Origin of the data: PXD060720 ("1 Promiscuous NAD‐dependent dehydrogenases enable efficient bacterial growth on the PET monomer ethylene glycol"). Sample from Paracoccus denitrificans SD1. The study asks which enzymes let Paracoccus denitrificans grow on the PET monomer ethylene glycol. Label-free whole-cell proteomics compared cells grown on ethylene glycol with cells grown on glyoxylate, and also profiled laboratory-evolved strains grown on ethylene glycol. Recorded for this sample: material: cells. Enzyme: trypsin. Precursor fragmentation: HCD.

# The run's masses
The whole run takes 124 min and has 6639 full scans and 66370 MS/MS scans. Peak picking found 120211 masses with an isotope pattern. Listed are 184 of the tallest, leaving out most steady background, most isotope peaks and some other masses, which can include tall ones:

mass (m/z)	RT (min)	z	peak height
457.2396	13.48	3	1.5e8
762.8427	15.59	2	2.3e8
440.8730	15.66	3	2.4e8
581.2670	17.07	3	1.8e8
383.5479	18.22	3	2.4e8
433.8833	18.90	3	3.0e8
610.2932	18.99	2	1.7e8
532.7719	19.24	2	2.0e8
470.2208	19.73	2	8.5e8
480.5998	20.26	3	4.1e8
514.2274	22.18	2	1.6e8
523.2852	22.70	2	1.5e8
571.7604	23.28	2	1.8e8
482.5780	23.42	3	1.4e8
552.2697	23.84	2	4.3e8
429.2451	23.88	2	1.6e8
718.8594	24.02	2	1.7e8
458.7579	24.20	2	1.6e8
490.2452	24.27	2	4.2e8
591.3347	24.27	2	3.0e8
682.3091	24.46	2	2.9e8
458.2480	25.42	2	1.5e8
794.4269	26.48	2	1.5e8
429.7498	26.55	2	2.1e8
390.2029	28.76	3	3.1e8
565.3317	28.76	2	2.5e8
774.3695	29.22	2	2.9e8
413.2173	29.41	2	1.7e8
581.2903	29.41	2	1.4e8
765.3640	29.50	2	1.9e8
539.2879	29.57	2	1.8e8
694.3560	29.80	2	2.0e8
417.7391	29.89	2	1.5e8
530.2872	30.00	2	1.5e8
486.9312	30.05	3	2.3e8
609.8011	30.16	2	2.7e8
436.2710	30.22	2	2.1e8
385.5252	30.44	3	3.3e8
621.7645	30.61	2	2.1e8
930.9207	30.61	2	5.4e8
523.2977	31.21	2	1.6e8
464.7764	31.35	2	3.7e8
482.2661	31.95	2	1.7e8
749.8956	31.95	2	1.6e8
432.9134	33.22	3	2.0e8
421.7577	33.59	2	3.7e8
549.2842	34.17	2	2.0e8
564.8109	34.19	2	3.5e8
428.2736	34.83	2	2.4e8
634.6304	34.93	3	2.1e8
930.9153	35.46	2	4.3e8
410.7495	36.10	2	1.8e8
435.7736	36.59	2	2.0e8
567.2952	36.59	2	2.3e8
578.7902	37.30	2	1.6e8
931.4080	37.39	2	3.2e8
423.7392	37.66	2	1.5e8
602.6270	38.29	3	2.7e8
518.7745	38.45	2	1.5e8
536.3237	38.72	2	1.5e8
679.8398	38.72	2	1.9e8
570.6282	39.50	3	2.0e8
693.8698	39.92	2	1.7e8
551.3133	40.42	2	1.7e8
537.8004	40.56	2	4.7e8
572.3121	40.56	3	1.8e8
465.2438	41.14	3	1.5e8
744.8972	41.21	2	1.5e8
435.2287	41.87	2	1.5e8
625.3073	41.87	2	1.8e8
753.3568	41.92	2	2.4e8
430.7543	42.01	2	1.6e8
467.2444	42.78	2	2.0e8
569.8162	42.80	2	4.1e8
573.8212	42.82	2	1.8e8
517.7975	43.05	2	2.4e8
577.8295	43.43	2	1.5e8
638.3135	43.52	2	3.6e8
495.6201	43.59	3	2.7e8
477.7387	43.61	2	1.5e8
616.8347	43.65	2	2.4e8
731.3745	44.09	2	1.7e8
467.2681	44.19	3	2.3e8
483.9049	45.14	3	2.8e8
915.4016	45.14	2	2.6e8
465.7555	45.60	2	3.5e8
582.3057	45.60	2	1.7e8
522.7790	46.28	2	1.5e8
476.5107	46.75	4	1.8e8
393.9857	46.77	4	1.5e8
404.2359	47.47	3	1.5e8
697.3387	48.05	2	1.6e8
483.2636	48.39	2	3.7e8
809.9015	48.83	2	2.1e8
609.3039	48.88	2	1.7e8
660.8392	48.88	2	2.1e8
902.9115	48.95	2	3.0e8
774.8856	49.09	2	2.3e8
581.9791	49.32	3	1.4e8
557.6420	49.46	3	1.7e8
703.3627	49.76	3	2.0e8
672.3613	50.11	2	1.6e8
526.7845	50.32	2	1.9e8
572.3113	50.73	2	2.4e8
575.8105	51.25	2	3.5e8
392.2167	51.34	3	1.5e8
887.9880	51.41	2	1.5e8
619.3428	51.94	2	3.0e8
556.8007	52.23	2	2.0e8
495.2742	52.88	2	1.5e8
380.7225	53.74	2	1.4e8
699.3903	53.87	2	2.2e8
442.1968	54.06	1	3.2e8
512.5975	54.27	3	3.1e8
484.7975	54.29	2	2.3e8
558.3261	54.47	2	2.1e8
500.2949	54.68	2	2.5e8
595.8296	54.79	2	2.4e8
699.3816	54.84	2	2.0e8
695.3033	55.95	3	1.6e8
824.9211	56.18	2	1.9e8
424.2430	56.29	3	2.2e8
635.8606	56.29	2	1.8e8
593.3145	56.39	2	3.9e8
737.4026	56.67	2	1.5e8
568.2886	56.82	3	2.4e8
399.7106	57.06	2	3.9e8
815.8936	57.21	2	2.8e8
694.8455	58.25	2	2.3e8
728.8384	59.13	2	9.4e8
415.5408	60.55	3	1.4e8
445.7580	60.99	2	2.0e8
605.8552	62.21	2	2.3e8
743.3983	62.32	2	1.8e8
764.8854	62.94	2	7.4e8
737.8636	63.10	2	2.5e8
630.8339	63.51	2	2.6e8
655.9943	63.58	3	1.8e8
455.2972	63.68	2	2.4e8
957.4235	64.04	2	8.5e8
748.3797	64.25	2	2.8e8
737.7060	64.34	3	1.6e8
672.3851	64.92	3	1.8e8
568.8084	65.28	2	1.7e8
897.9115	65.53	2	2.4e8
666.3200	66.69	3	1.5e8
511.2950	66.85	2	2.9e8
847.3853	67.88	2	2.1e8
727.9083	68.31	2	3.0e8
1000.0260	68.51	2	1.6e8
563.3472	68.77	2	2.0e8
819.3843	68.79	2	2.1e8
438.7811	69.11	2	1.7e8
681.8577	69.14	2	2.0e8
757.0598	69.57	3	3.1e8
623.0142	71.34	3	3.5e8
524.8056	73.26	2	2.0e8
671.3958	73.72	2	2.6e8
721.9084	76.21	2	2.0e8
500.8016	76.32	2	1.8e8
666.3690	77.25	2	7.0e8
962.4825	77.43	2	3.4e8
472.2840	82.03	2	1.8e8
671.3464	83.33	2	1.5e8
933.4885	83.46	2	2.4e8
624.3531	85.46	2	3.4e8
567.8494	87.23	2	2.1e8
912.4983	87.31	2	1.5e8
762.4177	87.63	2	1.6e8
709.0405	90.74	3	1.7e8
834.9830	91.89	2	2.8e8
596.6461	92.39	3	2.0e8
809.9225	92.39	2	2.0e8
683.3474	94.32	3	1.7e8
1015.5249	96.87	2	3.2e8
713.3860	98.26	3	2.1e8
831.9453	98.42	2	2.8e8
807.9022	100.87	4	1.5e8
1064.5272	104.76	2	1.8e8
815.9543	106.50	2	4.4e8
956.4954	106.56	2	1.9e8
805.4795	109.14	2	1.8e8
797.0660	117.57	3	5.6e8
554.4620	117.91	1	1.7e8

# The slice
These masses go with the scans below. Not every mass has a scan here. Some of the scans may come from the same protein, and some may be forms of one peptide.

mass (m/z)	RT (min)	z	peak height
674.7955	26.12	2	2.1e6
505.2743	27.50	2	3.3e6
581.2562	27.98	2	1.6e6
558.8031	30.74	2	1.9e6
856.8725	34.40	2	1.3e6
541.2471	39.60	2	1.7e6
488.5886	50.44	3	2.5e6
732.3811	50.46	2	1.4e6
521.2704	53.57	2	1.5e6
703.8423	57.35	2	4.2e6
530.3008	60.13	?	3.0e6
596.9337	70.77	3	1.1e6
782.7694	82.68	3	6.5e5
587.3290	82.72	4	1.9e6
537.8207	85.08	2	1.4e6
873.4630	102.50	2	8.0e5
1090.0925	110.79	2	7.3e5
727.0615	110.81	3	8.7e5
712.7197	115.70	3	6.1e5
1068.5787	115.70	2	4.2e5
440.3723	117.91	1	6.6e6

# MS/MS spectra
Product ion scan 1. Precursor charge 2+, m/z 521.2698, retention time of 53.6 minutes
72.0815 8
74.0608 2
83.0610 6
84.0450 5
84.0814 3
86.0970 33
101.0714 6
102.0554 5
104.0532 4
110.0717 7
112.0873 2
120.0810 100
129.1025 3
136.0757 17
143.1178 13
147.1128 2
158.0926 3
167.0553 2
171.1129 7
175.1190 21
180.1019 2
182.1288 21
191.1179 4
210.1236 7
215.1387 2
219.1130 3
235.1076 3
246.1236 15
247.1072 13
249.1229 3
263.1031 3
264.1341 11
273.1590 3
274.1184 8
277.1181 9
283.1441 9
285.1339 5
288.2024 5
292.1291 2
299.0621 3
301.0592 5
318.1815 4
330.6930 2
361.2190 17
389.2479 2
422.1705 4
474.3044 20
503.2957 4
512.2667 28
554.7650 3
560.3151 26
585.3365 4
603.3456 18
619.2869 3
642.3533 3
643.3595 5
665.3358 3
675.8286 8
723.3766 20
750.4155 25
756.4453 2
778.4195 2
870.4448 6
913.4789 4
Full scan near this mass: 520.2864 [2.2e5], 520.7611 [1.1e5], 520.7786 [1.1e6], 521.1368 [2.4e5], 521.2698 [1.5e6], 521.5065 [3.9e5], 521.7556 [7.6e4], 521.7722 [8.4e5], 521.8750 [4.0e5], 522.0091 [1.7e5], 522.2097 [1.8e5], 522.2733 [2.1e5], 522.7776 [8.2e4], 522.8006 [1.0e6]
Marked peaks: 72.08 (imm(V)), 84.05 (imm(E-H2O)), 86.10 (imm(L/I)), 101.07 (a1), 102.06 (imm(E)), 112.09 (imm(R-NH3)), 120.08 (imm(F)), 136.08 (imm(Y)), 158.09 (y1-NH3), 175.12 (y1), 249.12 (FE-CO internal), 264.13 (a2), 274.12 (b2-H2O), 277.12 (FE internal), 292.13 (b2), 361.22 (y3), 422.17 (b3-NH3), 474.30 (y4), 512.27 (parent-H2O++), 585.34 (y5-H2O), 603.35 (y5), 750.42 (y6), 913.48 (y7)
Candidate sequences:
1) QYFEISVR - secure
Source protein: Reverse transcriptase domain-containing protein (Pden_0447, A1AZ67)
Probably mixed in: GLFYGGSLAR (2+, m/z 520.78): 171.11 (b2), 318.18 (b3), 503.30 (y5), 560.32 (y6), 723.38 (y7), 870.44 (y8)

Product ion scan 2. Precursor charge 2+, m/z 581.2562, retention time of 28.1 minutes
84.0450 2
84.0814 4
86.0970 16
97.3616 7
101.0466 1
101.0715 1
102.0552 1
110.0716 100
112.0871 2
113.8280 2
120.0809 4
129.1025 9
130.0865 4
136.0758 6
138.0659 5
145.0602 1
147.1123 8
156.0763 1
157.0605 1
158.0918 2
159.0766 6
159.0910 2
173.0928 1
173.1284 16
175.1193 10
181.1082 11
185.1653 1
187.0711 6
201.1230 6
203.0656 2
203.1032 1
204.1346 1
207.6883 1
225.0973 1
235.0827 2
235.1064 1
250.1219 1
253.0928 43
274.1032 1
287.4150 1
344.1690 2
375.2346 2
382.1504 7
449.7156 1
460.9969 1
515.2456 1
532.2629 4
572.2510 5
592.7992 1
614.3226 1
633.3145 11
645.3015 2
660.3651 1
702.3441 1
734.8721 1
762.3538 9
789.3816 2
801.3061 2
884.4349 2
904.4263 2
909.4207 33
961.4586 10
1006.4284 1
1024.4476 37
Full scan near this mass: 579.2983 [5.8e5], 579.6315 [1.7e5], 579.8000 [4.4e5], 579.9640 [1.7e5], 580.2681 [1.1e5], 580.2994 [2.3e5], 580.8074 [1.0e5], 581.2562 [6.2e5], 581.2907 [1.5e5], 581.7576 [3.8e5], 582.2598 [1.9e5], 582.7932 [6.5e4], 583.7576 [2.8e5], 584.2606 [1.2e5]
Marked peaks: 84.05 (imm(E-H2O)), 102.06 (imm(E)), 110.07 (imm(H)), 112.09 (imm(R-NH3)), 120.08 (imm(F)), 158.09 (y1-NH3), 159.08 (TG internal), 159.09 (imm(W)), 175.12 (y1), 225.10 (a2), 235.08 (b2-H2O), 253.09 (b2), 344.17 (y2-NH3), 382.15 (b3-H2O), 532.26 (y4), 572.25 (parent-H2O++), 633.31 (y5), 762.35 (y6), 909.42 (y7), 1006.43 (y8-H2O), 1024.45 (y8)
Candidate sequences:
1) HDFETGNWR - secure
Source protein: Reverse transcriptase domain-containing protein (Pden_0447, A1AZ67)

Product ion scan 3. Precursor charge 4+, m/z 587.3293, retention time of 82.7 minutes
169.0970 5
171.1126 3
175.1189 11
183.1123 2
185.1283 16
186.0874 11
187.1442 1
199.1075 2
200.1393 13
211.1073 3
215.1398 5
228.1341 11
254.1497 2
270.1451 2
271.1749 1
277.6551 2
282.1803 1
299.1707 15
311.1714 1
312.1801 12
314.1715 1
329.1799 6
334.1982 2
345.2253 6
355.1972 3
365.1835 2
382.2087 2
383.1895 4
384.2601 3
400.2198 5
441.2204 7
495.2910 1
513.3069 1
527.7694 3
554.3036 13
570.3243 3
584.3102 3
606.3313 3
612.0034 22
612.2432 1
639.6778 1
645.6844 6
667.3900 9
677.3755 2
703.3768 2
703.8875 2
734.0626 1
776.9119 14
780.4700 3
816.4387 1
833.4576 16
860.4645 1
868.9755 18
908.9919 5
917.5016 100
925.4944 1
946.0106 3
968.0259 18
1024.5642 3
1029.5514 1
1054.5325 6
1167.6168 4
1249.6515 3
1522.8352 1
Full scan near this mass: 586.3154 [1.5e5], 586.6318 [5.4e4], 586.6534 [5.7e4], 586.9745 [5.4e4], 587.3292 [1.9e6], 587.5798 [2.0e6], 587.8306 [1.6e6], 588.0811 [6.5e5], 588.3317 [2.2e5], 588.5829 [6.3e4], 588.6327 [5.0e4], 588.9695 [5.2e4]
Marked peaks: 169.10 (PA internal), 171.11 (TP-CO internal), 175.12 (y1), 185.13 (b2), 186.09 (AN internal), 187.14 (LT-CO internal), 199.11 (TP internal), 200.14 (NL-CO internal), 215.14 (LT internal), 228.13 (NL internal), 270.15 (TPA internal), 271.17 (a3), 277.66 (y4++), 282.18 (PAL internal), 299.17 (b3), 311.17 (NLT-H2O internal), 312.18 (y2), 329.18 (NLT internal), 334.20 (y5++), 400.22 (ANLT internal), 441.22 (y3), 495.29 (b5-H2O), 513.31 (b5), 554.30 (y4), 612.00 (y15+++), 645.68 (y16+++), 667.39 (y5), 703.38 (y11++), 776.91 (y12++), 780.47 (y6), 833.46 (y13++), 860.46 (y14-NH3++), 868.98 (y14++), 908.99 (y15-NH3++), 917.50 (y15++), 968.03 (y16++), 1024.56 (y17++), 1249.65 (y10)
Candidate sequences:
1) IANLTPALFRPNEELLLEHR - secure
Source protein: Reverse transcriptase domain-containing protein (Pden_0447, A1AZ67)

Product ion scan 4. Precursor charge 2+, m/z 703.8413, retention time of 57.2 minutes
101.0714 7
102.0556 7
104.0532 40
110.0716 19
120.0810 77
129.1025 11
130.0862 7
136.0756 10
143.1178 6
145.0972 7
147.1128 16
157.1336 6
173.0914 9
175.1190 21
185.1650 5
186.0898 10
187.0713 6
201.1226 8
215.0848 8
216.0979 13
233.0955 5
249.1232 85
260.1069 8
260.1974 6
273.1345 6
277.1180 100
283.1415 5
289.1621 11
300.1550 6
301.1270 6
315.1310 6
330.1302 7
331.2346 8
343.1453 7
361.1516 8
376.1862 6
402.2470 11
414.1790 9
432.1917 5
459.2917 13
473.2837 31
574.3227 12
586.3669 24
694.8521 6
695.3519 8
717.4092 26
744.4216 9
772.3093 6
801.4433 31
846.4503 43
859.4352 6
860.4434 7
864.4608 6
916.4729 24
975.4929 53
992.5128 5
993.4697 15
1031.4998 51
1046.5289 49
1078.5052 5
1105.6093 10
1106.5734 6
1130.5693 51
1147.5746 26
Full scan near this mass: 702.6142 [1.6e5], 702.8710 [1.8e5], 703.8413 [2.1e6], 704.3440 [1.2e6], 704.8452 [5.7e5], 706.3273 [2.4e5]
Marked peaks: 101.07 (imm(Q)), 102.06 (imm(E)), 120.08 (imm(F)), 129.10 (y1-H2O), 130.09 (y1-NH3), 147.11 (y1), 249.12 (a2), 260.20 (y2), 277.12 (b2), 315.13 (DQA internal), 330.13 (VDD internal), 331.23 (y3), 376.19 (b3), 459.29 (y4), 574.32 (y5), 744.42 (y7), 801.44 (y8), 916.47 (y9), 1031.50 (y10), 1130.57 (y11)
Candidate sequences:
1) FEVDDGGLDQALK - secure
Source protein: Reverse transcriptase domain-containing protein (Pden_0447, A1AZ67)
Probably mixed in: AGMTAEEMIALNR (2+, m/z 703.84): 175.12 (y1), 260.11 (b3), 289.16 (y2), 361.15 (b4), 402.25 (y3), 432.19 (b5), 473.28 (y4), 586.37 (y5), 717.41 (y6), 846.45 (y7), 975.49 (y8), 1046.53 (y9), 1147.57 (y10)

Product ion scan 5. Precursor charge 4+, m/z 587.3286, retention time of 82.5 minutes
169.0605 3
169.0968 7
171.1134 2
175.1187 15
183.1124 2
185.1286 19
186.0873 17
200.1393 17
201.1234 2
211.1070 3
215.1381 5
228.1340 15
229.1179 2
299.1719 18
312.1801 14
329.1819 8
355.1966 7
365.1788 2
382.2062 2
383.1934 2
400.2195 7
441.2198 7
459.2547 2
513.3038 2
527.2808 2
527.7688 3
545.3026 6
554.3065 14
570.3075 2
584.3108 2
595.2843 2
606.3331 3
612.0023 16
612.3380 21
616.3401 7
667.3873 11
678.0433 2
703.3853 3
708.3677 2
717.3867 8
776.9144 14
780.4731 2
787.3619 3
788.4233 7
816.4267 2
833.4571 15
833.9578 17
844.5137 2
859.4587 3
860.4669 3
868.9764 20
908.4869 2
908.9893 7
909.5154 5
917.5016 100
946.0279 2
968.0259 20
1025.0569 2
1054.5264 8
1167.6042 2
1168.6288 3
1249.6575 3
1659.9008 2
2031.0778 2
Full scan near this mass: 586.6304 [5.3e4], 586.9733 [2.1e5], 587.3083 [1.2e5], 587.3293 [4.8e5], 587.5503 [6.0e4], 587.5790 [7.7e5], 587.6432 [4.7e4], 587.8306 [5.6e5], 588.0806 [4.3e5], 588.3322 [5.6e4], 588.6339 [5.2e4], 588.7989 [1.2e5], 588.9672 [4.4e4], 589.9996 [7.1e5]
The same precursor as scan 3 and at about the same time. Recurring here: that scan's y10, y11++, y12++, y13++, y14++, y15++, y15+++ and y16++.
Marked peaks: 169.10 (PA internal), 175.12 (y1), 185.13 (b2), 186.09 (AN internal), 200.14 (NL-CO internal), 215.14 (LT internal), 228.13 (NL internal), 299.17 (b3), 312.18 (y2), 329.18 (NLT internal), 400.22 (ANLT internal), 441.22 (y3), 513.30 (b5), 554.31 (y4), 612.00 (y15+++), 612.34 (y15+++ iso1), 667.39 (y5), 703.39 (y11++), 776.91 (y12++), 780.47 (y6), 833.46 (y13++), 833.96 (y13++ iso1), 860.47 (y14-NH3++), 868.98 (y14++), 908.99 (y15-NH3++), 909.52 (y7), 917.50 (y15++), 968.03 (y16++), 1249.66 (y10)
Candidate sequences:
1) IANLTPALFRPNEELLLEHR - secure
Source protein: Reverse transcriptase domain-containing protein (Pden_0447, A1AZ67)

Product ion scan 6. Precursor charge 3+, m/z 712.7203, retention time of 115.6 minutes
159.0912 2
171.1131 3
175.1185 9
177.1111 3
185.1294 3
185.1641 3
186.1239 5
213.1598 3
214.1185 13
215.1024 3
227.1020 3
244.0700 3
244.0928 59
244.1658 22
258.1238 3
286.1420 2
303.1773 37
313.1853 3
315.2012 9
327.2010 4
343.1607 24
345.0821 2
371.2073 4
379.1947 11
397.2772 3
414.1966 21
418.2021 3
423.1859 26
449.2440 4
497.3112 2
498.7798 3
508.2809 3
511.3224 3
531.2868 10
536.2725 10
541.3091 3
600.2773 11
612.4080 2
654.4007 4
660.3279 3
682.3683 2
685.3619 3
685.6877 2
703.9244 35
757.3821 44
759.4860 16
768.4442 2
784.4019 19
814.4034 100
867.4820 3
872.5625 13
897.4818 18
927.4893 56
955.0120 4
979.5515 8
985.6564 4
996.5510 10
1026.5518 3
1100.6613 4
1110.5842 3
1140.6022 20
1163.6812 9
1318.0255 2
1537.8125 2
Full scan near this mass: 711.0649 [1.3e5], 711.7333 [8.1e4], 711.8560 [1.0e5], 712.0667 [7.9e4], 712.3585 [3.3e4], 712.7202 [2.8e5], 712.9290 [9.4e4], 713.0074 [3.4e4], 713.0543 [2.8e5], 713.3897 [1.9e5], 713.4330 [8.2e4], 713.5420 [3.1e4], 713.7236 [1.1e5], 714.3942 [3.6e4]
Marked peaks: 159.09 (imm(W)), 171.11 (VA internal), 175.12 (y1), 185.13 (IA internal), 185.16 (LV-CO internal), 186.12 (VN-CO internal), 213.16 (LV internal), 214.12 (VN internal), 227.10 (PE internal), 244.09 (b2), 258.12 (AW internal), 303.18 (y2), 313.19 (VNV internal), 327.20 (LVN internal), 343.16 (b3), 371.21 (AWI internal), 379.19 (y6++), 397.28 (IALV internal), 414.20 (b4), 418.20 (y3), 531.29 (y4), 600.28 (b5), 660.33 (y5), 757.38 (y6), 784.40 (b7), 814.40 (y7), 897.48 (b8), 927.49 (y8), 996.55 (b9), 1026.55 (y9), 1110.58 (b10), 1140.60 (y10)
Candidate sequences:
1) DQVAWIALVNVLGPELDQR - secure
Source protein: Reverse transcriptase domain-containing protein (Pden_0447, A1AZ67)

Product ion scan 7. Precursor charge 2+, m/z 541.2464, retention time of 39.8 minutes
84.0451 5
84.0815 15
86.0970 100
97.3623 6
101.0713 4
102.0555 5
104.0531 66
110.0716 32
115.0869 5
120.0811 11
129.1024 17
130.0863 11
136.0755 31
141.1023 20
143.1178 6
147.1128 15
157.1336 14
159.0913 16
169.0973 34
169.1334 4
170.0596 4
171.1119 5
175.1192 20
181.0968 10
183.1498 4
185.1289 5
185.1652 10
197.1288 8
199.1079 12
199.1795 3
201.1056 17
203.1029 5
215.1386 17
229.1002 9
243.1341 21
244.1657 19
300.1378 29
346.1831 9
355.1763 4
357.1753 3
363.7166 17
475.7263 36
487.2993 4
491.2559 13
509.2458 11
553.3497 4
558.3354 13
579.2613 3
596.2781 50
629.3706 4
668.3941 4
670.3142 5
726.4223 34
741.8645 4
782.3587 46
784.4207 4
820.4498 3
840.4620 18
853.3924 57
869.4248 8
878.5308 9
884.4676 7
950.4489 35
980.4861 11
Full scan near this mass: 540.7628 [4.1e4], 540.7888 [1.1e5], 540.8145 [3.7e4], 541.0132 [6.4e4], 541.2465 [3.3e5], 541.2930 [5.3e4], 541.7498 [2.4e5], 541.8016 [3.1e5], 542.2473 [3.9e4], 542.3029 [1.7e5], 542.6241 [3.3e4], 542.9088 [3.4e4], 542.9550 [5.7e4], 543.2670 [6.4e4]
Marked peaks: 104.05 (imm(M)), 136.08 (imm(Y)), 141.10 (PA-CO internal), 159.09 (imm(W)), 169.10 (PA internal), 175.12 (y1), 201.11 (a2), 229.10 (b2), 300.14 (b3), 346.18 (y3), 355.18 (PAW internal), 475.73 (y8++), 509.25 (y4), 596.28 (y5), 782.36 (y6), 853.39 (y7), 950.45 (y8)
Candidate sequences:
1) MPAWSYGNR - secure
Source protein: Reverse transcriptase domain-containing protein (Pden_0447, A1AZ67)
Probably mixed in: LENPAAALQR (2+, m/z 541.80): 243.13 (b2), 357.18 (b3), 487.30 (y4), 558.34 (y5), 629.37 (y6), 726.42 (y7), 840.46 (y8)

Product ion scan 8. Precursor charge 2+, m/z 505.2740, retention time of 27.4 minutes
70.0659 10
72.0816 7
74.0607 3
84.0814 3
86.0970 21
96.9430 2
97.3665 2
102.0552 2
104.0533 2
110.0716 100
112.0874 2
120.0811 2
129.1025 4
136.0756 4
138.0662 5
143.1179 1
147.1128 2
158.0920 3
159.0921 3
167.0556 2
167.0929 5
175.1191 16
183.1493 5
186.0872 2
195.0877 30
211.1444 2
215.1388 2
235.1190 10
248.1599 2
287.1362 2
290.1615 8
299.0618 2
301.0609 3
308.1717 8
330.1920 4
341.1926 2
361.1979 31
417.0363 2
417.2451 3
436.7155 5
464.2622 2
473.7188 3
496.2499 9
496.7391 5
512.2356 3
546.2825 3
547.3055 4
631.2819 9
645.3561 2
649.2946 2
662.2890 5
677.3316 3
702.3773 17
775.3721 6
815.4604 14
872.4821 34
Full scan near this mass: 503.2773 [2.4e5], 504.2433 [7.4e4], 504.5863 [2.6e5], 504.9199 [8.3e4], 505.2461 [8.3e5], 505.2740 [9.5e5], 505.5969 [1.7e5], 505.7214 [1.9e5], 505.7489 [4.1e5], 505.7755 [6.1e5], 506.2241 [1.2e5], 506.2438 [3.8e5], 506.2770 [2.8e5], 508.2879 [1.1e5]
Marked peaks: 72.08 (imm(V)), 86.10 (imm(L/I)), 102.06 (imm(E)), 110.07 (imm(H)), 112.09 (imm(R-NH3)), 158.09 (y1-NH3), 167.09 (a2), 175.12 (y1), 195.09 (b2), 287.14 (y2-NH3), 290.16 (b3-H2O), 308.17 (b3), 417.25 (y3), 464.26 (b5), 546.28 (y4), 645.36 (y5), 702.38 (y6), 815.46 (y7), 872.48 (y8)
Candidate sequences:
1) HGIGVEIER - secure
Source protein: Reverse transcriptase domain-containing protein (Pden_0447, A1AZ67)

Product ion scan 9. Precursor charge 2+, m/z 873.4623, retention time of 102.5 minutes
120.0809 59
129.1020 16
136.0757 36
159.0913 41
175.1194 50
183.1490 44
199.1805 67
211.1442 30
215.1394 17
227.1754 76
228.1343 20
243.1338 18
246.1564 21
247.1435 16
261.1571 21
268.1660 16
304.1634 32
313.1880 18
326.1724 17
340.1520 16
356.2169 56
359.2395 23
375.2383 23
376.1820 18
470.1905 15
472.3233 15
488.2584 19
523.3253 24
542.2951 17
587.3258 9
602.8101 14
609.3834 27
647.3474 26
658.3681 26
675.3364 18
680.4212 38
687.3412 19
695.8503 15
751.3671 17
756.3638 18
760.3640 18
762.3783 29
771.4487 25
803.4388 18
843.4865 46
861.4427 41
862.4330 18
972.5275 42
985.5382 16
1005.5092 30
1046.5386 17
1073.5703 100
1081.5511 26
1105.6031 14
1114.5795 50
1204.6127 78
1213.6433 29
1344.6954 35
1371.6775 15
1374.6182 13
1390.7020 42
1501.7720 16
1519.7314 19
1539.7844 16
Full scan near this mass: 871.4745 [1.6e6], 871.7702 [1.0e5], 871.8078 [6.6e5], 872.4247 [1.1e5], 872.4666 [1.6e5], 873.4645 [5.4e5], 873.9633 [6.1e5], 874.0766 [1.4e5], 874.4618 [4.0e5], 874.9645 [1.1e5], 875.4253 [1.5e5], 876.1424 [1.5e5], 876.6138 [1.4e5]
Marked peaks: 136.08 (imm(Y)), 159.09 (imm(W)), 175.12 (y1), 199.18 (a2), 215.14 (LE-CO internal), 227.18 (b2), 243.13 (LE internal), 246.16 (y2), 356.22 (b3), 359.24 (y3), 472.32 (y4), 542.30 (b4), 602.81 (y10++), 609.38 (y5), 680.42 (y6), 687.34 (y11-NH3++), 695.85 (y11++), 751.37 (y12-H2O++), 756.36 (b6-H2O), 760.36 (y12++), 843.49 (y7), 972.53 (y8), 1073.57 (y9), 1204.61 (y10), 1390.70 (y11), 1519.73 (y12)
Candidate sequences:
1) LLEWMTEYAHLLAR - probable
Source protein: Reverse transcriptase domain-containing protein (Pden_0447, A1AZ67)

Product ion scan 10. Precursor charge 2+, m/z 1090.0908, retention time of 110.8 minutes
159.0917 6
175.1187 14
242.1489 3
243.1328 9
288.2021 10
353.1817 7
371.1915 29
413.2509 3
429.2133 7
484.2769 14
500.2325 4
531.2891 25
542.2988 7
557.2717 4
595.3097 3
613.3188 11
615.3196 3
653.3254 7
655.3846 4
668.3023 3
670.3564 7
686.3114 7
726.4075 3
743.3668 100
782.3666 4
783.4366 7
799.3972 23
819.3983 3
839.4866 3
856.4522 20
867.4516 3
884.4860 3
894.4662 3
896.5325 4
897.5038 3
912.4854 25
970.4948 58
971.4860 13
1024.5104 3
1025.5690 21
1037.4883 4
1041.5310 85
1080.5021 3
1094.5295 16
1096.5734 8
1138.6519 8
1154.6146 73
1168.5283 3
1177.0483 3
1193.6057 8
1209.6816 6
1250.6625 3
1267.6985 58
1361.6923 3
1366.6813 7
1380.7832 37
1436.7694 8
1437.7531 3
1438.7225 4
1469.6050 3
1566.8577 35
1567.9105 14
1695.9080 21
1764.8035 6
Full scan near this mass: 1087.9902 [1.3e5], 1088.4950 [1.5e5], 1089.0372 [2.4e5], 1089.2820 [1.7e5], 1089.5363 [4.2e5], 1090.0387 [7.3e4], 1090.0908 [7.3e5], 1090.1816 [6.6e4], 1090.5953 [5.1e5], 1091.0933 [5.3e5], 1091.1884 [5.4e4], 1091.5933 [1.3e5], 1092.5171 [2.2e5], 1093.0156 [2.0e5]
Marked peaks: 159.09 (imm(W)), 175.12 (y1), 242.15 (QL internal), 243.13 (b2), 288.20 (y2), 353.18 (b3-H2O), 371.19 (b3), 413.25 (WLL internal), 429.21 (LEW internal), 484.28 (b4), 500.23 (EQLE internal), 531.29 (y4), 542.30 (LEWL internal), 557.27 (QLEW internal), 595.31 (b5-H2O), 613.32 (b5), 743.37 (y6), 782.37 (b6-NH3), 799.40 (b6), 856.45 (y7), 884.49 (a7), 894.47 (b7-H2O), 912.49 (b7), 970.49 (y8), 1024.51 (y9-NH3), 1025.57 (b8), 1041.53 (y9), 1138.65 (b9), 1154.61 (y10), 1209.68 (b10), 1250.66 (y11-NH3), 1267.70 (y11), 1380.78 (y12), 1566.86 (y13), 1695.91 (y14)
Candidate sequences:
1) LEQLEWLLLANIPDNEIR - secure
Source protein: Reverse transcriptase domain-containing protein (Pden_0447, A1AZ67)

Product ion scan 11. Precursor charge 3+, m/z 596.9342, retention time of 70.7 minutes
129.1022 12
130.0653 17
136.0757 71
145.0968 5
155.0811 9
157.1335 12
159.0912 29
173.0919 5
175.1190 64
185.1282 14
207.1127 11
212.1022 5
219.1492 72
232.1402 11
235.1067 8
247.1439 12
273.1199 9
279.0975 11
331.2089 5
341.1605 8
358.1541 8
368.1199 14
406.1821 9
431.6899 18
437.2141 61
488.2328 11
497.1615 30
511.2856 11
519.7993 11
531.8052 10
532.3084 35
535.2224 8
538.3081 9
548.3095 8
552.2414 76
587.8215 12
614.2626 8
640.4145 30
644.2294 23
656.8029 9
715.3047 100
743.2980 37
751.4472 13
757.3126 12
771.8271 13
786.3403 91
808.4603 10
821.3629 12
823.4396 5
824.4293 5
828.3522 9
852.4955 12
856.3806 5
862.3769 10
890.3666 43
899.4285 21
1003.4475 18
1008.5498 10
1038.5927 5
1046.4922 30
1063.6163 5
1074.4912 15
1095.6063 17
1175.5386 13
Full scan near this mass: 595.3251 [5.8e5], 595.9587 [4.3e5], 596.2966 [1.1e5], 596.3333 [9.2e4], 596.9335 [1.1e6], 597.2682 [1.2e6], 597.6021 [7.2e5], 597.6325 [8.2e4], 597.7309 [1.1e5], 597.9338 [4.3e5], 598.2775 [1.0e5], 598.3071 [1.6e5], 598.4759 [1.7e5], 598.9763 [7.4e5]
Marked peaks: 136.08 (imm(Y)), 157.13 (LA-CO internal), 175.12 (y1), 185.13 (LA internal), 207.11 (AY-CO internal), 219.15 (a2), 235.11 (AY internal), 247.14 (b2), 273.12 (y2-NH3), 279.10 (YD internal), 358.15 (y5++), 368.12 (DDH internal), 437.21 (y3), 497.16 (DDHE internal), 552.24 (y4), 614.26 (b5), 656.80 (y10++), 715.30 (y5), 743.30 (b6), 771.83 (y12++), 786.34 (y6), 821.36 (y13++), 862.38 (a7), 890.37 (b7), 899.43 (y7), 1003.45 (b8), 1046.49 (y8), 1074.49 (b9), 1175.54 (y9)
Candidate sequences:
1) FVDDHEFLAYDFDR - secure
Source protein: Reverse transcriptase domain-containing protein (Pden_0447, A1AZ67)

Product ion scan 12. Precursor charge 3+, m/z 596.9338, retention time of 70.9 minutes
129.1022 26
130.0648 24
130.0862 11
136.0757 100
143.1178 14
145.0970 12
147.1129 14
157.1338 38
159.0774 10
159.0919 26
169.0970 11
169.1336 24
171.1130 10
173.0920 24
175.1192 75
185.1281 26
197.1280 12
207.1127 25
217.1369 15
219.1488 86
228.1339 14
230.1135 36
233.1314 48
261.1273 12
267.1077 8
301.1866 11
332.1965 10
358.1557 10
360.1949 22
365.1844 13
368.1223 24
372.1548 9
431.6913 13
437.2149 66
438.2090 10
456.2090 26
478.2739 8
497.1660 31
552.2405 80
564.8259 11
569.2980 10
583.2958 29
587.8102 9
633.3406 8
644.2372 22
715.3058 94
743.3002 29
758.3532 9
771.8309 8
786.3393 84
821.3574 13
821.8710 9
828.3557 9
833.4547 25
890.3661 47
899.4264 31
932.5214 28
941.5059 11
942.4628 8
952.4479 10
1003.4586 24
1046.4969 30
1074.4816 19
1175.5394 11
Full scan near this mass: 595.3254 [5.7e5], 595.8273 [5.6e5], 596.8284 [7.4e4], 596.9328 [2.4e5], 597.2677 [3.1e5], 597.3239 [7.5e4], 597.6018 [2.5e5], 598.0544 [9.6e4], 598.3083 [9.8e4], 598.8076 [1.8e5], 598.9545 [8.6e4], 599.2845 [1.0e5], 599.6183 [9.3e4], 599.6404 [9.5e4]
Same precursor as scan 11 and at about the same time. The peaks in common include scan 11's y5, y5++, y6, y7, y8, y9, y12++ and y13++.
Marked peaks: 136.08 (imm(Y)), 157.13 (LA-CO internal), 175.12 (y1), 185.13 (LA internal), 219.15 (a2), 267.11 (HE internal), 332.20 (FLA internal), 358.16 (y5++), 368.12 (DDH internal), 372.15 (b6++), 437.21 (y3), 497.17 (DDHE internal), 552.24 (y4), 715.31 (y5), 743.30 (b6), 771.83 (y12++), 786.34 (y6), 821.36 (y13++), 890.37 (b7), 899.43 (y7), 1003.46 (b8), 1046.50 (y8), 1074.48 (b9), 1175.54 (y9)
Candidate sequences:
1) FVDDHEFLAYDFDR - secure
Source protein: Reverse transcriptase domain-containing protein (Pden_0447, A1AZ67)

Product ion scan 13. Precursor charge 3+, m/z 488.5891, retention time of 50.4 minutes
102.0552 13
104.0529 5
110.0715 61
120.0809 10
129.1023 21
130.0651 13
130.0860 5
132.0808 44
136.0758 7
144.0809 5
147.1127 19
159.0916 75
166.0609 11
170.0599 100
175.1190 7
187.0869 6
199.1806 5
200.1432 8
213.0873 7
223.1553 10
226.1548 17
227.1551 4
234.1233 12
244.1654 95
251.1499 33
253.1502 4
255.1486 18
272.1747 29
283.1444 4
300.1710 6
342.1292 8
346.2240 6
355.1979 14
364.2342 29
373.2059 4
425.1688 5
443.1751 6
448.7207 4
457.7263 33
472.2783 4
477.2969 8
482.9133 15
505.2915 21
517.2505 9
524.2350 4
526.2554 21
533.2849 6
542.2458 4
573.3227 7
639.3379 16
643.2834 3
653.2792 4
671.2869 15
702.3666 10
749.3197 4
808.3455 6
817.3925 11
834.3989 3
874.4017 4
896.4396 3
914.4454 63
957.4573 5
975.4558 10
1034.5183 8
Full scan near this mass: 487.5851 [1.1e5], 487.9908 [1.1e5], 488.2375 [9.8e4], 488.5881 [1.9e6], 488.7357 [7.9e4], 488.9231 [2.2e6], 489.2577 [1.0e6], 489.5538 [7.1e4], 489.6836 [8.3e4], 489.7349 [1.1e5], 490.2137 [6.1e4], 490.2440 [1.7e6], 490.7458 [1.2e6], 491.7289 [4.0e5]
Marked peaks: 102.06 (imm(E)), 110.07 (imm(H)), 129.10 (y1-H2O), 130.09 (y1-NH3), 147.11 (y1), 159.09 (imm(W)), 213.09 (PD internal), 223.16 (LH-CO internal), 226.15 (y2-H2O), 244.17 (y2), 251.15 (LH internal), 272.17 (a2), 300.17 (b2), 342.13 (PDE internal), 355.20 (y3-H2O), 364.23 (LLH internal), 373.21 (y3), 443.18 (PDET internal), 448.72 (y8-H2O++), 457.73 (y8++), 472.28 (y4), 482.91 (parent-NH3+++), 517.25 (y9-H2O++), 526.26 (y9++), 542.25 (PDETV internal), 573.32 (y5), 639.34 (y11++), 671.29 (PDETVE internal), 702.37 (y6), 817.39 (y7), 896.44 (y8-H2O), 914.45 (y8)
Candidate sequences:
1) WLLHPDETVEPK - secure
Source protein: Reverse transcriptase domain-containing protein (Pden_0447, A1AZ67)

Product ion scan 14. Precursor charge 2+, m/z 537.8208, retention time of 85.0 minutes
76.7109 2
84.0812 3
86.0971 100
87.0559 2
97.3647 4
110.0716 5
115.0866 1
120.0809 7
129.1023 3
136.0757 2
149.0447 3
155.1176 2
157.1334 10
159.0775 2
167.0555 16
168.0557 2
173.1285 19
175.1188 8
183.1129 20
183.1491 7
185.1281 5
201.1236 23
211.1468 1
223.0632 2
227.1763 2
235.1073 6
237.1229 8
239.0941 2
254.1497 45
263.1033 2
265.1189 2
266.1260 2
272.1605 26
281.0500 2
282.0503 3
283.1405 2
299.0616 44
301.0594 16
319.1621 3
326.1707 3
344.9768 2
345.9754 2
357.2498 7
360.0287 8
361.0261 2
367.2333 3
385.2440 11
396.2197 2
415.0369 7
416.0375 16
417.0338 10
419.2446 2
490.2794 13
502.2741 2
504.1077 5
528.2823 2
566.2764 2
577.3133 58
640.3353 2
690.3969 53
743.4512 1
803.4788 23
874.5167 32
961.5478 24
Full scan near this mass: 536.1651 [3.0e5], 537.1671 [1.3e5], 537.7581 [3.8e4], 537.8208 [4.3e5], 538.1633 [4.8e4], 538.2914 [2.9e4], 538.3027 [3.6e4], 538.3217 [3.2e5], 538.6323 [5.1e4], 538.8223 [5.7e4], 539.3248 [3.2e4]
Marked peaks: 86.10 (imm(L/I)), 157.13 (AL-CO internal), 159.08 (SA internal), 173.13 (a2), 175.12 (y1), 183.11 (b2-H2O), 185.13 (AL internal), 201.12 (b2), 227.18 (LL internal), 254.15 (b3-H2O), 272.16 (b3), 357.25 (a4), 367.23 (b4-H2O), 385.24 (b4), 419.24 (y3), 490.28 (y4), 577.31 (y5), 690.40 (y6), 803.48 (y7), 874.52 (y8), 961.55 (y9)
Candidate sequences:
1) LSALLSAMLR - secure
Source protein: Reverse transcriptase domain-containing protein (Pden_0447, A1AZ67)

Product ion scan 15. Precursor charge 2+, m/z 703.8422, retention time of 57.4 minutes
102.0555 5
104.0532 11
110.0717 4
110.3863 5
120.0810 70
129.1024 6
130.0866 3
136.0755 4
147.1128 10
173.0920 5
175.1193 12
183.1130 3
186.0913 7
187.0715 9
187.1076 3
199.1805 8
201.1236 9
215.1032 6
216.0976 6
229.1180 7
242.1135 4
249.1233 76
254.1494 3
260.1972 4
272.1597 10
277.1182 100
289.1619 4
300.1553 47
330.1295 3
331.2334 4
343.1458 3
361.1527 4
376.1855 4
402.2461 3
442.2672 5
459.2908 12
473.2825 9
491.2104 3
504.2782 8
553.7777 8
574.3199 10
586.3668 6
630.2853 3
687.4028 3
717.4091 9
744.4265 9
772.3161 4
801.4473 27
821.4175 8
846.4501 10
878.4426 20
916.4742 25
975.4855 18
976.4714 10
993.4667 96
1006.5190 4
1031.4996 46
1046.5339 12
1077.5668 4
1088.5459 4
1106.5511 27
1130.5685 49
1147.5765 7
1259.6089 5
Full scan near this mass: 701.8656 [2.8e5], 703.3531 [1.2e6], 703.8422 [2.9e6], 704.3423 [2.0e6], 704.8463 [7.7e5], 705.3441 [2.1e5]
Same precursor as scan 4 and at about the same time. Shared peaks include scan 4's y3, y4, y5, y7, y8, y9, y10 and y11.
Marked peaks: 102.06 (imm(E)), 120.08 (imm(F)), 129.10 (y1-H2O), 130.09 (y1-NH3), 147.11 (y1), 187.11 (VD-CO internal), 201.12 (EV-CO internal), 215.10 (VD internal), 229.12 (EV internal), 249.12 (a2), 260.20 (y2), 277.12 (b2), 330.13 (VDD internal), 331.23 (y3), 376.19 (b3), 442.27 (y4-NH3), 459.29 (y4), 491.21 (b4), 574.32 (y5), 687.40 (y6), 744.43 (y7), 801.45 (y8), 916.47 (y9), 1031.50 (y10), 1130.57 (y11), 1259.61 (y12)
Candidate sequences:
1) FEVDDGGLDQALK - secure
Source protein: Reverse transcriptase domain-containing protein (Pden_0447, A1AZ67)

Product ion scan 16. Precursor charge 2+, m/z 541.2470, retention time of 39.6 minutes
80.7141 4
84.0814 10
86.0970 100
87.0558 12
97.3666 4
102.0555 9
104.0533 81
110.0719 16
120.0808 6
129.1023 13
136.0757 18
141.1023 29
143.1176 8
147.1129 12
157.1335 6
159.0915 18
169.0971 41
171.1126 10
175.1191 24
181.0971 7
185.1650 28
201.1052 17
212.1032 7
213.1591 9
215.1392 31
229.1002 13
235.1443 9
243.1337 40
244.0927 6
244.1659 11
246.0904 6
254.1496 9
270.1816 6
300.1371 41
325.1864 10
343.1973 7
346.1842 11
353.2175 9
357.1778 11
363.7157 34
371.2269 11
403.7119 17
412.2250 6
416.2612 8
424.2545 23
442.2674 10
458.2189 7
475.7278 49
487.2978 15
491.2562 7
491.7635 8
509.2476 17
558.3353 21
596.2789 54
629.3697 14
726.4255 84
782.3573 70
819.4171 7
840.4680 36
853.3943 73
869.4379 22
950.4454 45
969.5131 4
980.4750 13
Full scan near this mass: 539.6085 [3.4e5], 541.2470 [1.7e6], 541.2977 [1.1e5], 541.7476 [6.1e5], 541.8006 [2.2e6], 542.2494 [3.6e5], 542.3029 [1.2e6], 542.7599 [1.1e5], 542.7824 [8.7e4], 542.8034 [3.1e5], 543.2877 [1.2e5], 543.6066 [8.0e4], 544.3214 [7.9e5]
Same precursor as scan 7 and at about the same time. Recurring here: that scan's y1, y3, y4, y5, y6, y7, y8 and y8++.
Marked peaks: 87.06 (imm(N)), 104.05 (imm(M)), 136.08 (imm(Y)), 159.09 (imm(W)), 175.12 (y1), 201.11 (a2), 229.10 (b2), 300.14 (b3), 346.18 (y3), 475.73 (y8++), 509.25 (y4), 596.28 (y5), 782.36 (y6), 853.39 (y7), 950.45 (y8)
Candidate sequences:
1) MPAWSYGNR - secure
Source protein: Reverse transcriptase domain-containing protein (Pden_0447, A1AZ67)
Probably mixed in: LENPAAALQR (2+, m/z 541.80): 243.13 (b2), 357.18 (b3), 416.26 (y3), 487.30 (y4), 558.34 (y5), 629.37 (y6), 726.43 (y7), 840.47 (y8), 969.51 (y9)

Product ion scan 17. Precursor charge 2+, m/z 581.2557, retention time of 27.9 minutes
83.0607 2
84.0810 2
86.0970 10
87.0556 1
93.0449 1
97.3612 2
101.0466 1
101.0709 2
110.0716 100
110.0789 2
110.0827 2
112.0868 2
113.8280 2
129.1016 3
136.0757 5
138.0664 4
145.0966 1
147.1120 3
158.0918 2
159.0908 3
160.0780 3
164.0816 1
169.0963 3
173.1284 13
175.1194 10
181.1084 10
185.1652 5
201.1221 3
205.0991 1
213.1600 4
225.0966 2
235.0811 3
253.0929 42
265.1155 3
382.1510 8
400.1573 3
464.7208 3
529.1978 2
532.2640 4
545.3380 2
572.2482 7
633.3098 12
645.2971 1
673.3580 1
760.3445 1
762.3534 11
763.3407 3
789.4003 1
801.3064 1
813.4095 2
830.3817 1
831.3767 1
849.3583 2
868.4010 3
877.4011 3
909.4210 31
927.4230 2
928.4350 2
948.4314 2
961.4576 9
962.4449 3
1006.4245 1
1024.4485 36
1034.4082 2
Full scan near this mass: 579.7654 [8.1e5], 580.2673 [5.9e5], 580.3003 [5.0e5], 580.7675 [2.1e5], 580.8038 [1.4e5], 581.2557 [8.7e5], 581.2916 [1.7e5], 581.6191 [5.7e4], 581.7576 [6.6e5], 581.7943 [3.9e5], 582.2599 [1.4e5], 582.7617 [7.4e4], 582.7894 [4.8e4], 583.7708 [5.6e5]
Same precursor as scan 2 and at about the same time. The peaks in common include that scan's b2, y1, y4, y5, y6, y7 and y8.
Marked peaks: 87.06 (imm(N)), 110.07 (imm(H)), 112.09 (imm(R-NH3)), 158.09 (y1-NH3), 159.09 (imm(W)), 175.12 (y1), 225.10 (a2), 235.08 (b2-H2O), 253.09 (b2), 382.15 (b3-H2O), 400.16 (b3), 529.20 (b4), 532.26 (y4), 572.25 (parent-H2O++), 633.31 (y5), 762.35 (y6), 801.31 (b7), 909.42 (y7), 1006.42 (y8-H2O), 1024.45 (y8)
Candidate sequences:
1) HDFETGNWR - secure
Source protein: Reverse transcriptase domain-containing protein (Pden_0447, A1AZ67)

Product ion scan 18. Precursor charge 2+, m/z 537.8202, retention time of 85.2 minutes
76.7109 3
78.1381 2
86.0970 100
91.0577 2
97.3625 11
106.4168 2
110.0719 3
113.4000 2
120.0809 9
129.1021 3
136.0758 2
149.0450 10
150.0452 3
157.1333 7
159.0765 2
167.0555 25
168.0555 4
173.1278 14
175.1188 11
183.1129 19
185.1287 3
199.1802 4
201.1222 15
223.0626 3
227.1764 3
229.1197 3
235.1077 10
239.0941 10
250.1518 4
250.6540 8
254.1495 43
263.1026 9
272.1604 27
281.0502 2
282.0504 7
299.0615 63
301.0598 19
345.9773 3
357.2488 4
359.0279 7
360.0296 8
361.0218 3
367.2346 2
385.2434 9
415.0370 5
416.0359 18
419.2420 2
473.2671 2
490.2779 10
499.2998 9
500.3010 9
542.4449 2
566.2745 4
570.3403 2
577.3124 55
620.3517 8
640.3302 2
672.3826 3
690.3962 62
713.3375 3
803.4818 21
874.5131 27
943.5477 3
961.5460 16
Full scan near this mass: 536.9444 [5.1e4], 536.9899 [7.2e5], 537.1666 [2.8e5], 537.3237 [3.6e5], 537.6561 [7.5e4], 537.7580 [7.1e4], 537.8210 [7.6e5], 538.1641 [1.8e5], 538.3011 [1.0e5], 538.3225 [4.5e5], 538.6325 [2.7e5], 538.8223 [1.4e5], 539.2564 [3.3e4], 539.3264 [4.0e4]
Same precursor as scan 14 and at about the same time. Shared peaks include scan 14's y1, y3, y4, y5, y6, y7, y8 and y9.
Marked peaks: 86.10 (imm(L/I)), 157.13 (AL-CO internal), 159.08 (SA internal), 173.13 (a2), 175.12 (y1), 183.11 (b2-H2O), 185.13 (AL internal), 199.18 (LL-CO internal), 201.12 (b2), 227.18 (LL internal), 254.15 (b3-H2O), 272.16 (b3), 357.25 (a4), 367.23 (b4-H2O), 385.24 (b4), 419.24 (y3), 490.28 (y4), 577.31 (y5), 672.38 (y6-H2O), 690.40 (y6), 803.48 (y7), 874.51 (y8), 943.55 (y9-H2O), 961.55 (y9)
Candidate sequences:
1) LSALLSAMLR - secure
Source protein: Reverse transcriptase domain-containing protein (Pden_0447, A1AZ67)

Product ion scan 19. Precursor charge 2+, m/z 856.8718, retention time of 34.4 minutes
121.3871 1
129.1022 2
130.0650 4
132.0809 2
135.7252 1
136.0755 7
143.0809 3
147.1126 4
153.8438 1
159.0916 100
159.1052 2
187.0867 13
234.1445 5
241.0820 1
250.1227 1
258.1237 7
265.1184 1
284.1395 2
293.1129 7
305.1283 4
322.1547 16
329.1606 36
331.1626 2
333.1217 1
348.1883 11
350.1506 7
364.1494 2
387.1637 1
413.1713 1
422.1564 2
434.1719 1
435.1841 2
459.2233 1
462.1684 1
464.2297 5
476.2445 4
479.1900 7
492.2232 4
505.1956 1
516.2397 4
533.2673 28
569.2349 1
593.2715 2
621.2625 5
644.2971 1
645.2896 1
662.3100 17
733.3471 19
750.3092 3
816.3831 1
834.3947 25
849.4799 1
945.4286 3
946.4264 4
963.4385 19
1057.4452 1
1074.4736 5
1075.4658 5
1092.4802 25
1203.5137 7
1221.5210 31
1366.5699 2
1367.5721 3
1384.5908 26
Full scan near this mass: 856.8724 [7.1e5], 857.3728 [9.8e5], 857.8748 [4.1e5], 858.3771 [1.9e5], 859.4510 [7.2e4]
Marked peaks: 129.10 (y1-H2O), 136.08 (imm(Y)), 143.08 (b2), 147.11 (y1), 159.09 (imm(W)), 234.14 (y2), 258.12 (AW internal), 265.12 (YE-CO internal), 293.11 (YE internal), 322.15 (WY-CO internal), 329.16 (b3), 331.16 (y3-NH3), 348.19 (y3), 350.15 (WY internal), 387.16 (GQNS internal), 422.16 (YEE internal), 459.22 (y4-NH3), 464.23 (a4), 476.24 (y4), 479.19 (WYE internal), 492.22 (b4), 516.24 (y5-NH3), 533.27 (y5), 593.27 (a5), 621.26 (b5), 644.30 (y6-H2O), 645.29 (y6-NH3), 662.31 (y6), 733.35 (y7), 750.31 (b6), 816.38 (y8-H2O), 834.39 (y8), 945.43 (y9-H2O), 946.43 (y9-H2O iso1), 963.44 (y9), 1074.47 (y10-H2O), 1092.48 (y10), 1203.51 (y11-H2O), 1221.52 (y11), 1366.57 (y12-H2O), 1384.59 (y12)
Candidate sequences:
1) AAWYEEETAEGQNSK - secure
Source protein: Reverse transcriptase domain-containing protein (Pden_0447, A1AZ67)

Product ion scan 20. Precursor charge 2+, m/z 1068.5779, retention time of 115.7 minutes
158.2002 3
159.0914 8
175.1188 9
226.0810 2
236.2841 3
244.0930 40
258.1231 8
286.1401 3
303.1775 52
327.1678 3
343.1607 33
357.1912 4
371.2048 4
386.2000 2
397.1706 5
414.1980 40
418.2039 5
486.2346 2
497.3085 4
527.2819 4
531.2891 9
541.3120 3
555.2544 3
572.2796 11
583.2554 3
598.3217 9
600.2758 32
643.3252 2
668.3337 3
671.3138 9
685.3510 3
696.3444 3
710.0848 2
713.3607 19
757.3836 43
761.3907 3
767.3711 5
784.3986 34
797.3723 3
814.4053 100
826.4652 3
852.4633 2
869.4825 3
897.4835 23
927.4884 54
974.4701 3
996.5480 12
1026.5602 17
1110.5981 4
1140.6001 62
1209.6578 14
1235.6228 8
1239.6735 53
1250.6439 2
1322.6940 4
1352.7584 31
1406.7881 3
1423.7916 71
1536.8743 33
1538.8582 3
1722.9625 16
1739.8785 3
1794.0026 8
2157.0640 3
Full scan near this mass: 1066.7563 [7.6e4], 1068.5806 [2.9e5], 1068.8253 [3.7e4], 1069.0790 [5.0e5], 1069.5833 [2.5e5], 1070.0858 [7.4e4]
The same neutral mass as scan 6, at another charge and at about the same time. Recurring here: scan 6's y2, y3, y4, y6, y7, y8, y9 and y10.
Marked peaks: 159.09 (imm(W)), 175.12 (y1), 226.08 (b2-H2O), 244.09 (b2), 258.12 (AW internal), 303.18 (y2), 343.16 (b3), 357.19 (VAW internal), 371.20 (AWI internal), 397.17 (b4-NH3), 414.20 (b4), 418.20 (y3), 531.29 (y4), 572.28 (a5), 583.26 (b5-NH3), 600.28 (b5), 713.36 (b6), 757.38 (y6), 767.37 (b7-NH3), 784.40 (b7), 797.37 (y7-NH3), 814.41 (y7), 869.48 (a8), 897.48 (b8), 927.49 (y8), 996.55 (b9), 1026.56 (y9), 1110.60 (b10), 1140.60 (y10), 1209.66 (b11), 1239.67 (y11), 1352.76 (y12), 1423.79 (y13), 1536.87 (y14), 1722.96 (y15), 1794.00 (y16)
Candidate sequences:
1) DQVAWIALVNVLGPELDQR - secure
Source protein: Reverse transcriptase domain-containing protein (Pden_0447, A1AZ67)

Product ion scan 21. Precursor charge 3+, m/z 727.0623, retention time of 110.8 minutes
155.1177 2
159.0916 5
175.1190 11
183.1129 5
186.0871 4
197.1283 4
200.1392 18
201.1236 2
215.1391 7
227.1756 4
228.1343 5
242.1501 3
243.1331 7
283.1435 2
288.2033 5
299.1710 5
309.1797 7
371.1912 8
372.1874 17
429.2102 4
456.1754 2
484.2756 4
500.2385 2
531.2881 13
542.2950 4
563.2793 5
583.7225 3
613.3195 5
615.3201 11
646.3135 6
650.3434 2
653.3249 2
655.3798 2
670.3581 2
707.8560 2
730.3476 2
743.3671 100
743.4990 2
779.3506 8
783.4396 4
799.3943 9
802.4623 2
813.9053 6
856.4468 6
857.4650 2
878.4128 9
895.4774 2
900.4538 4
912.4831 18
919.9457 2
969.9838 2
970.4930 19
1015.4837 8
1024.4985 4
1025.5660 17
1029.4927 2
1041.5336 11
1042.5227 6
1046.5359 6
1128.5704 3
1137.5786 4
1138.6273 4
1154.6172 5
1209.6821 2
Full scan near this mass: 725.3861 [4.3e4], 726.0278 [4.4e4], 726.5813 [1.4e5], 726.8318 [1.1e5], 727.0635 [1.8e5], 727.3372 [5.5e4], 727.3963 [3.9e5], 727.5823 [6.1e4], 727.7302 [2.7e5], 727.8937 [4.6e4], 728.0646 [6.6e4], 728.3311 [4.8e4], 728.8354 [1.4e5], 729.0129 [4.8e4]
The same neutral mass as scan 10, at another charge and at about the same time. Recurring here: scan 10's y1, y2, y4, y6, y7, y8, y9 and y10.
Marked peaks: 159.09 (imm(W)), 175.12 (y1), 186.09 (AN internal), 200.14 (NI-CO internal), 215.14 (a2), 227.18 (LL internal), 228.13 (NI internal), 242.15 (QL internal), 243.13 (b2), 288.20 (y2), 299.17 (LAN internal), 371.19 (b3), 372.19 (y6++), 429.21 (LEW internal), 456.18 (PDNE internal), 484.28 (b4), 531.29 (y4), 542.30 (LEWL internal), 613.32 (b5), 646.31 (y5), 743.37 (y6), 799.39 (b6), 856.45 (y7), 912.48 (b7), 970.49 (y8), 1024.50 (y9-NH3), 1025.57 (b8), 1041.53 (y9), 1137.58 (y10-NH3), 1154.62 (y10), 1209.68 (b10)
Candidate sequences:
1) LEQLEWLLLANIPDNEIR - secure
Source protein: Reverse transcriptase domain-containing protein (Pden_0447, A1AZ67)

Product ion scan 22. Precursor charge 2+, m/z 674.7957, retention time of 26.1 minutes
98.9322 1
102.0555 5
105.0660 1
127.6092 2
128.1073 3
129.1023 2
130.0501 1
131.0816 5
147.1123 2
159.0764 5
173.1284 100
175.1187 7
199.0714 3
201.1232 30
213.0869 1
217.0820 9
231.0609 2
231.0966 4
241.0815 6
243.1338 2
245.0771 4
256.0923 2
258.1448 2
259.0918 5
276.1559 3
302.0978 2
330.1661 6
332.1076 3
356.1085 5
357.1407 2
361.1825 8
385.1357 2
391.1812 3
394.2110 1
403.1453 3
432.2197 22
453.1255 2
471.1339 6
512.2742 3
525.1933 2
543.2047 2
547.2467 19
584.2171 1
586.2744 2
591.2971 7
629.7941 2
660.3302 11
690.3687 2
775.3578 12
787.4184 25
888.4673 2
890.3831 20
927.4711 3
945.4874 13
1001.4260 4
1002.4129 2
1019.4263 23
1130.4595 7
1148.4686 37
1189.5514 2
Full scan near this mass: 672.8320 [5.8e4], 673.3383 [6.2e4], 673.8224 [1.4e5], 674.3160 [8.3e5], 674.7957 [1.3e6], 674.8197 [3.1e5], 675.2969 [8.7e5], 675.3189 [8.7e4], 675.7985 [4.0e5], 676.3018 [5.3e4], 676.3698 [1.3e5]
Marked peaks: 102.06 (imm(E)), 173.13 (a2), 175.12 (y1), 201.12 (b2), 217.08 (ED-CO internal), 231.06 (DD internal), 231.10 (EE-CO internal), 241.08 (EE-H2O internal), 243.13 (IE internal), 245.08 (ED internal), 259.09 (EE internal), 330.17 (b3), 361.18 (y3), 432.22 (y4), 547.25 (y5), 660.33 (y6), 775.36 (y7), 890.38 (y8), 1019.43 (y9), 1130.46 (y10-H2O), 1148.47 (y10)
Candidate sequences:
1) SIEEDDLDAGER - secure
Source protein: Reverse transcriptase domain-containing protein (Pden_0447, A1AZ67)

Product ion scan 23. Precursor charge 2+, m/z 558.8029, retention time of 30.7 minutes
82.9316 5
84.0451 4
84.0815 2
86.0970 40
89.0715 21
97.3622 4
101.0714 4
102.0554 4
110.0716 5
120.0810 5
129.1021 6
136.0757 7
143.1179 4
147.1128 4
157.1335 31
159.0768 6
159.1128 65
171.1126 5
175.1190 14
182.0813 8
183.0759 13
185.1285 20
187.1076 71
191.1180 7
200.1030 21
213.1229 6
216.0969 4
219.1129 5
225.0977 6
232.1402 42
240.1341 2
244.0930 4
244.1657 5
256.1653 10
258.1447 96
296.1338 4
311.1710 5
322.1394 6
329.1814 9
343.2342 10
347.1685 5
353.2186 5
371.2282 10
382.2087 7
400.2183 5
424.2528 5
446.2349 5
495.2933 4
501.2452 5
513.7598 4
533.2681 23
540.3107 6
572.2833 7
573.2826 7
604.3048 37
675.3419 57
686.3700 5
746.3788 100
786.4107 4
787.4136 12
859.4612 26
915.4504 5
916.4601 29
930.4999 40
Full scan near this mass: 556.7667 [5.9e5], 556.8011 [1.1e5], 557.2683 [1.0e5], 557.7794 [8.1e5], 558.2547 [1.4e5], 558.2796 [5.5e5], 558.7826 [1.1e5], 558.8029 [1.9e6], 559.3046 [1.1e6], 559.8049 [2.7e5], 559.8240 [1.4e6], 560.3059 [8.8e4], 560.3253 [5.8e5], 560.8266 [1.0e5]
Marked peaks: 86.10 (imm(L/I)), 143.12 (VA-CO internal), 157.13 (AI-CO internal), 159.08 (AS internal), 159.11 (a2), 171.11 (VA internal), 175.12 (y1), 185.13 (AI internal), 187.11 (b2), 232.14 (y2), 240.13 (b3-H2O), 256.17 (AIA internal), 258.14 (b3), 329.18 (AASV internal), 343.23 (a4), 347.17 (y3), 353.22 (b4-H2O), 371.23 (b4), 424.25 (b5-H2O), 446.23 (y4), 495.29 (b6-H2O), 533.27 (y5), 604.30 (y6), 675.34 (y7), 746.38 (y8), 859.46 (y9), 930.50 (y10)
Candidate sequences:
1) SVAIAAASVDGR - secure
Source protein: Reverse transcriptase domain-containing protein (Pden_0447, A1AZ67)

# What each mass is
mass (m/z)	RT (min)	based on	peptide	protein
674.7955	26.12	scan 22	SIEEDDLDAGER	Reverse transcriptase domain-containing protein (A1AZ67)
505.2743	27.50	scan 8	HGIGVEIER	Reverse transcriptase domain-containing protein (A1AZ67)
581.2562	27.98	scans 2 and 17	HDFETGNWR	Reverse transcriptase domain-containing protein (A1AZ67)
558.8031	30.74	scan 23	SVAIAAASVDGR	Reverse transcriptase domain-containing protein (A1AZ67)
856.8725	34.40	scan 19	AAWYEEETAEGQNSK	Reverse transcriptase domain-containing protein (A1AZ67)
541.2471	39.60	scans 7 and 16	MPAWSYGNR	Reverse transcriptase domain-containing protein (A1AZ67)
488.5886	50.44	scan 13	WLLHPDETVEPK	Reverse transcriptase domain-containing protein (A1AZ67)
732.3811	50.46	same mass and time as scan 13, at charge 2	WLLHPDETVEPK	Reverse transcriptase domain-containing protein (A1AZ67)
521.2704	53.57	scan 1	QYFEISVR	Reverse transcriptase domain-containing protein (A1AZ67)
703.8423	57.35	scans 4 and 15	FEVDDGGLDQALK	Reverse transcriptase domain-containing protein (A1AZ67)
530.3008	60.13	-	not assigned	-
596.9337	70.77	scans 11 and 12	FVDDHEFLAYDFDR	Reverse transcriptase domain-containing protein (A1AZ67)
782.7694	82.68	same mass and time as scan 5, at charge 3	IANLTPALFRPNEELLLEHR	Reverse transcriptase domain-containing protein (A1AZ67)
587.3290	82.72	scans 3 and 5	IANLTPALFRPNEELLLEHR	Reverse transcriptase domain-containing protein (A1AZ67)
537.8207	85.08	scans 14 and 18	LSALLSAMLR	Reverse transcriptase domain-containing protein (A1AZ67)
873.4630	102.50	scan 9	LLEWMTEYAHLLAR	Reverse transcriptase domain-containing protein (A1AZ67)
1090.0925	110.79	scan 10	LEQLEWLLLANIPDNEIR	Reverse transcriptase domain-containing protein (A1AZ67)
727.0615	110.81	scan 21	LEQLEWLLLANIPDNEIR	Reverse transcriptase domain-containing protein (A1AZ67)
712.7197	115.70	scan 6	DQVAWIALVNVLGPELDQR	Reverse transcriptase domain-containing protein (A1AZ67)
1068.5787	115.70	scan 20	DQVAWIALVNVLGPELDQR	Reverse transcriptase domain-containing protein (A1AZ67)
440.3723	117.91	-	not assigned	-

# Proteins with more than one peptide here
- Scans 1, 2, 3, 4, 5, 6, 7, 8, 9, 10, 11, 12, 13, 14, 15, 16, 17, 18, 19, 20, 21, 22 and 23: 15 peptides of Reverse transcriptase domain-containing protein (Pden_0447, A1AZ67). These scans cover residues 52-60, 83-118, 122-136, 175-186, 249-271, 323-359, 369-380, 387-398, 431-448 and 460-479 of its 1062 residues.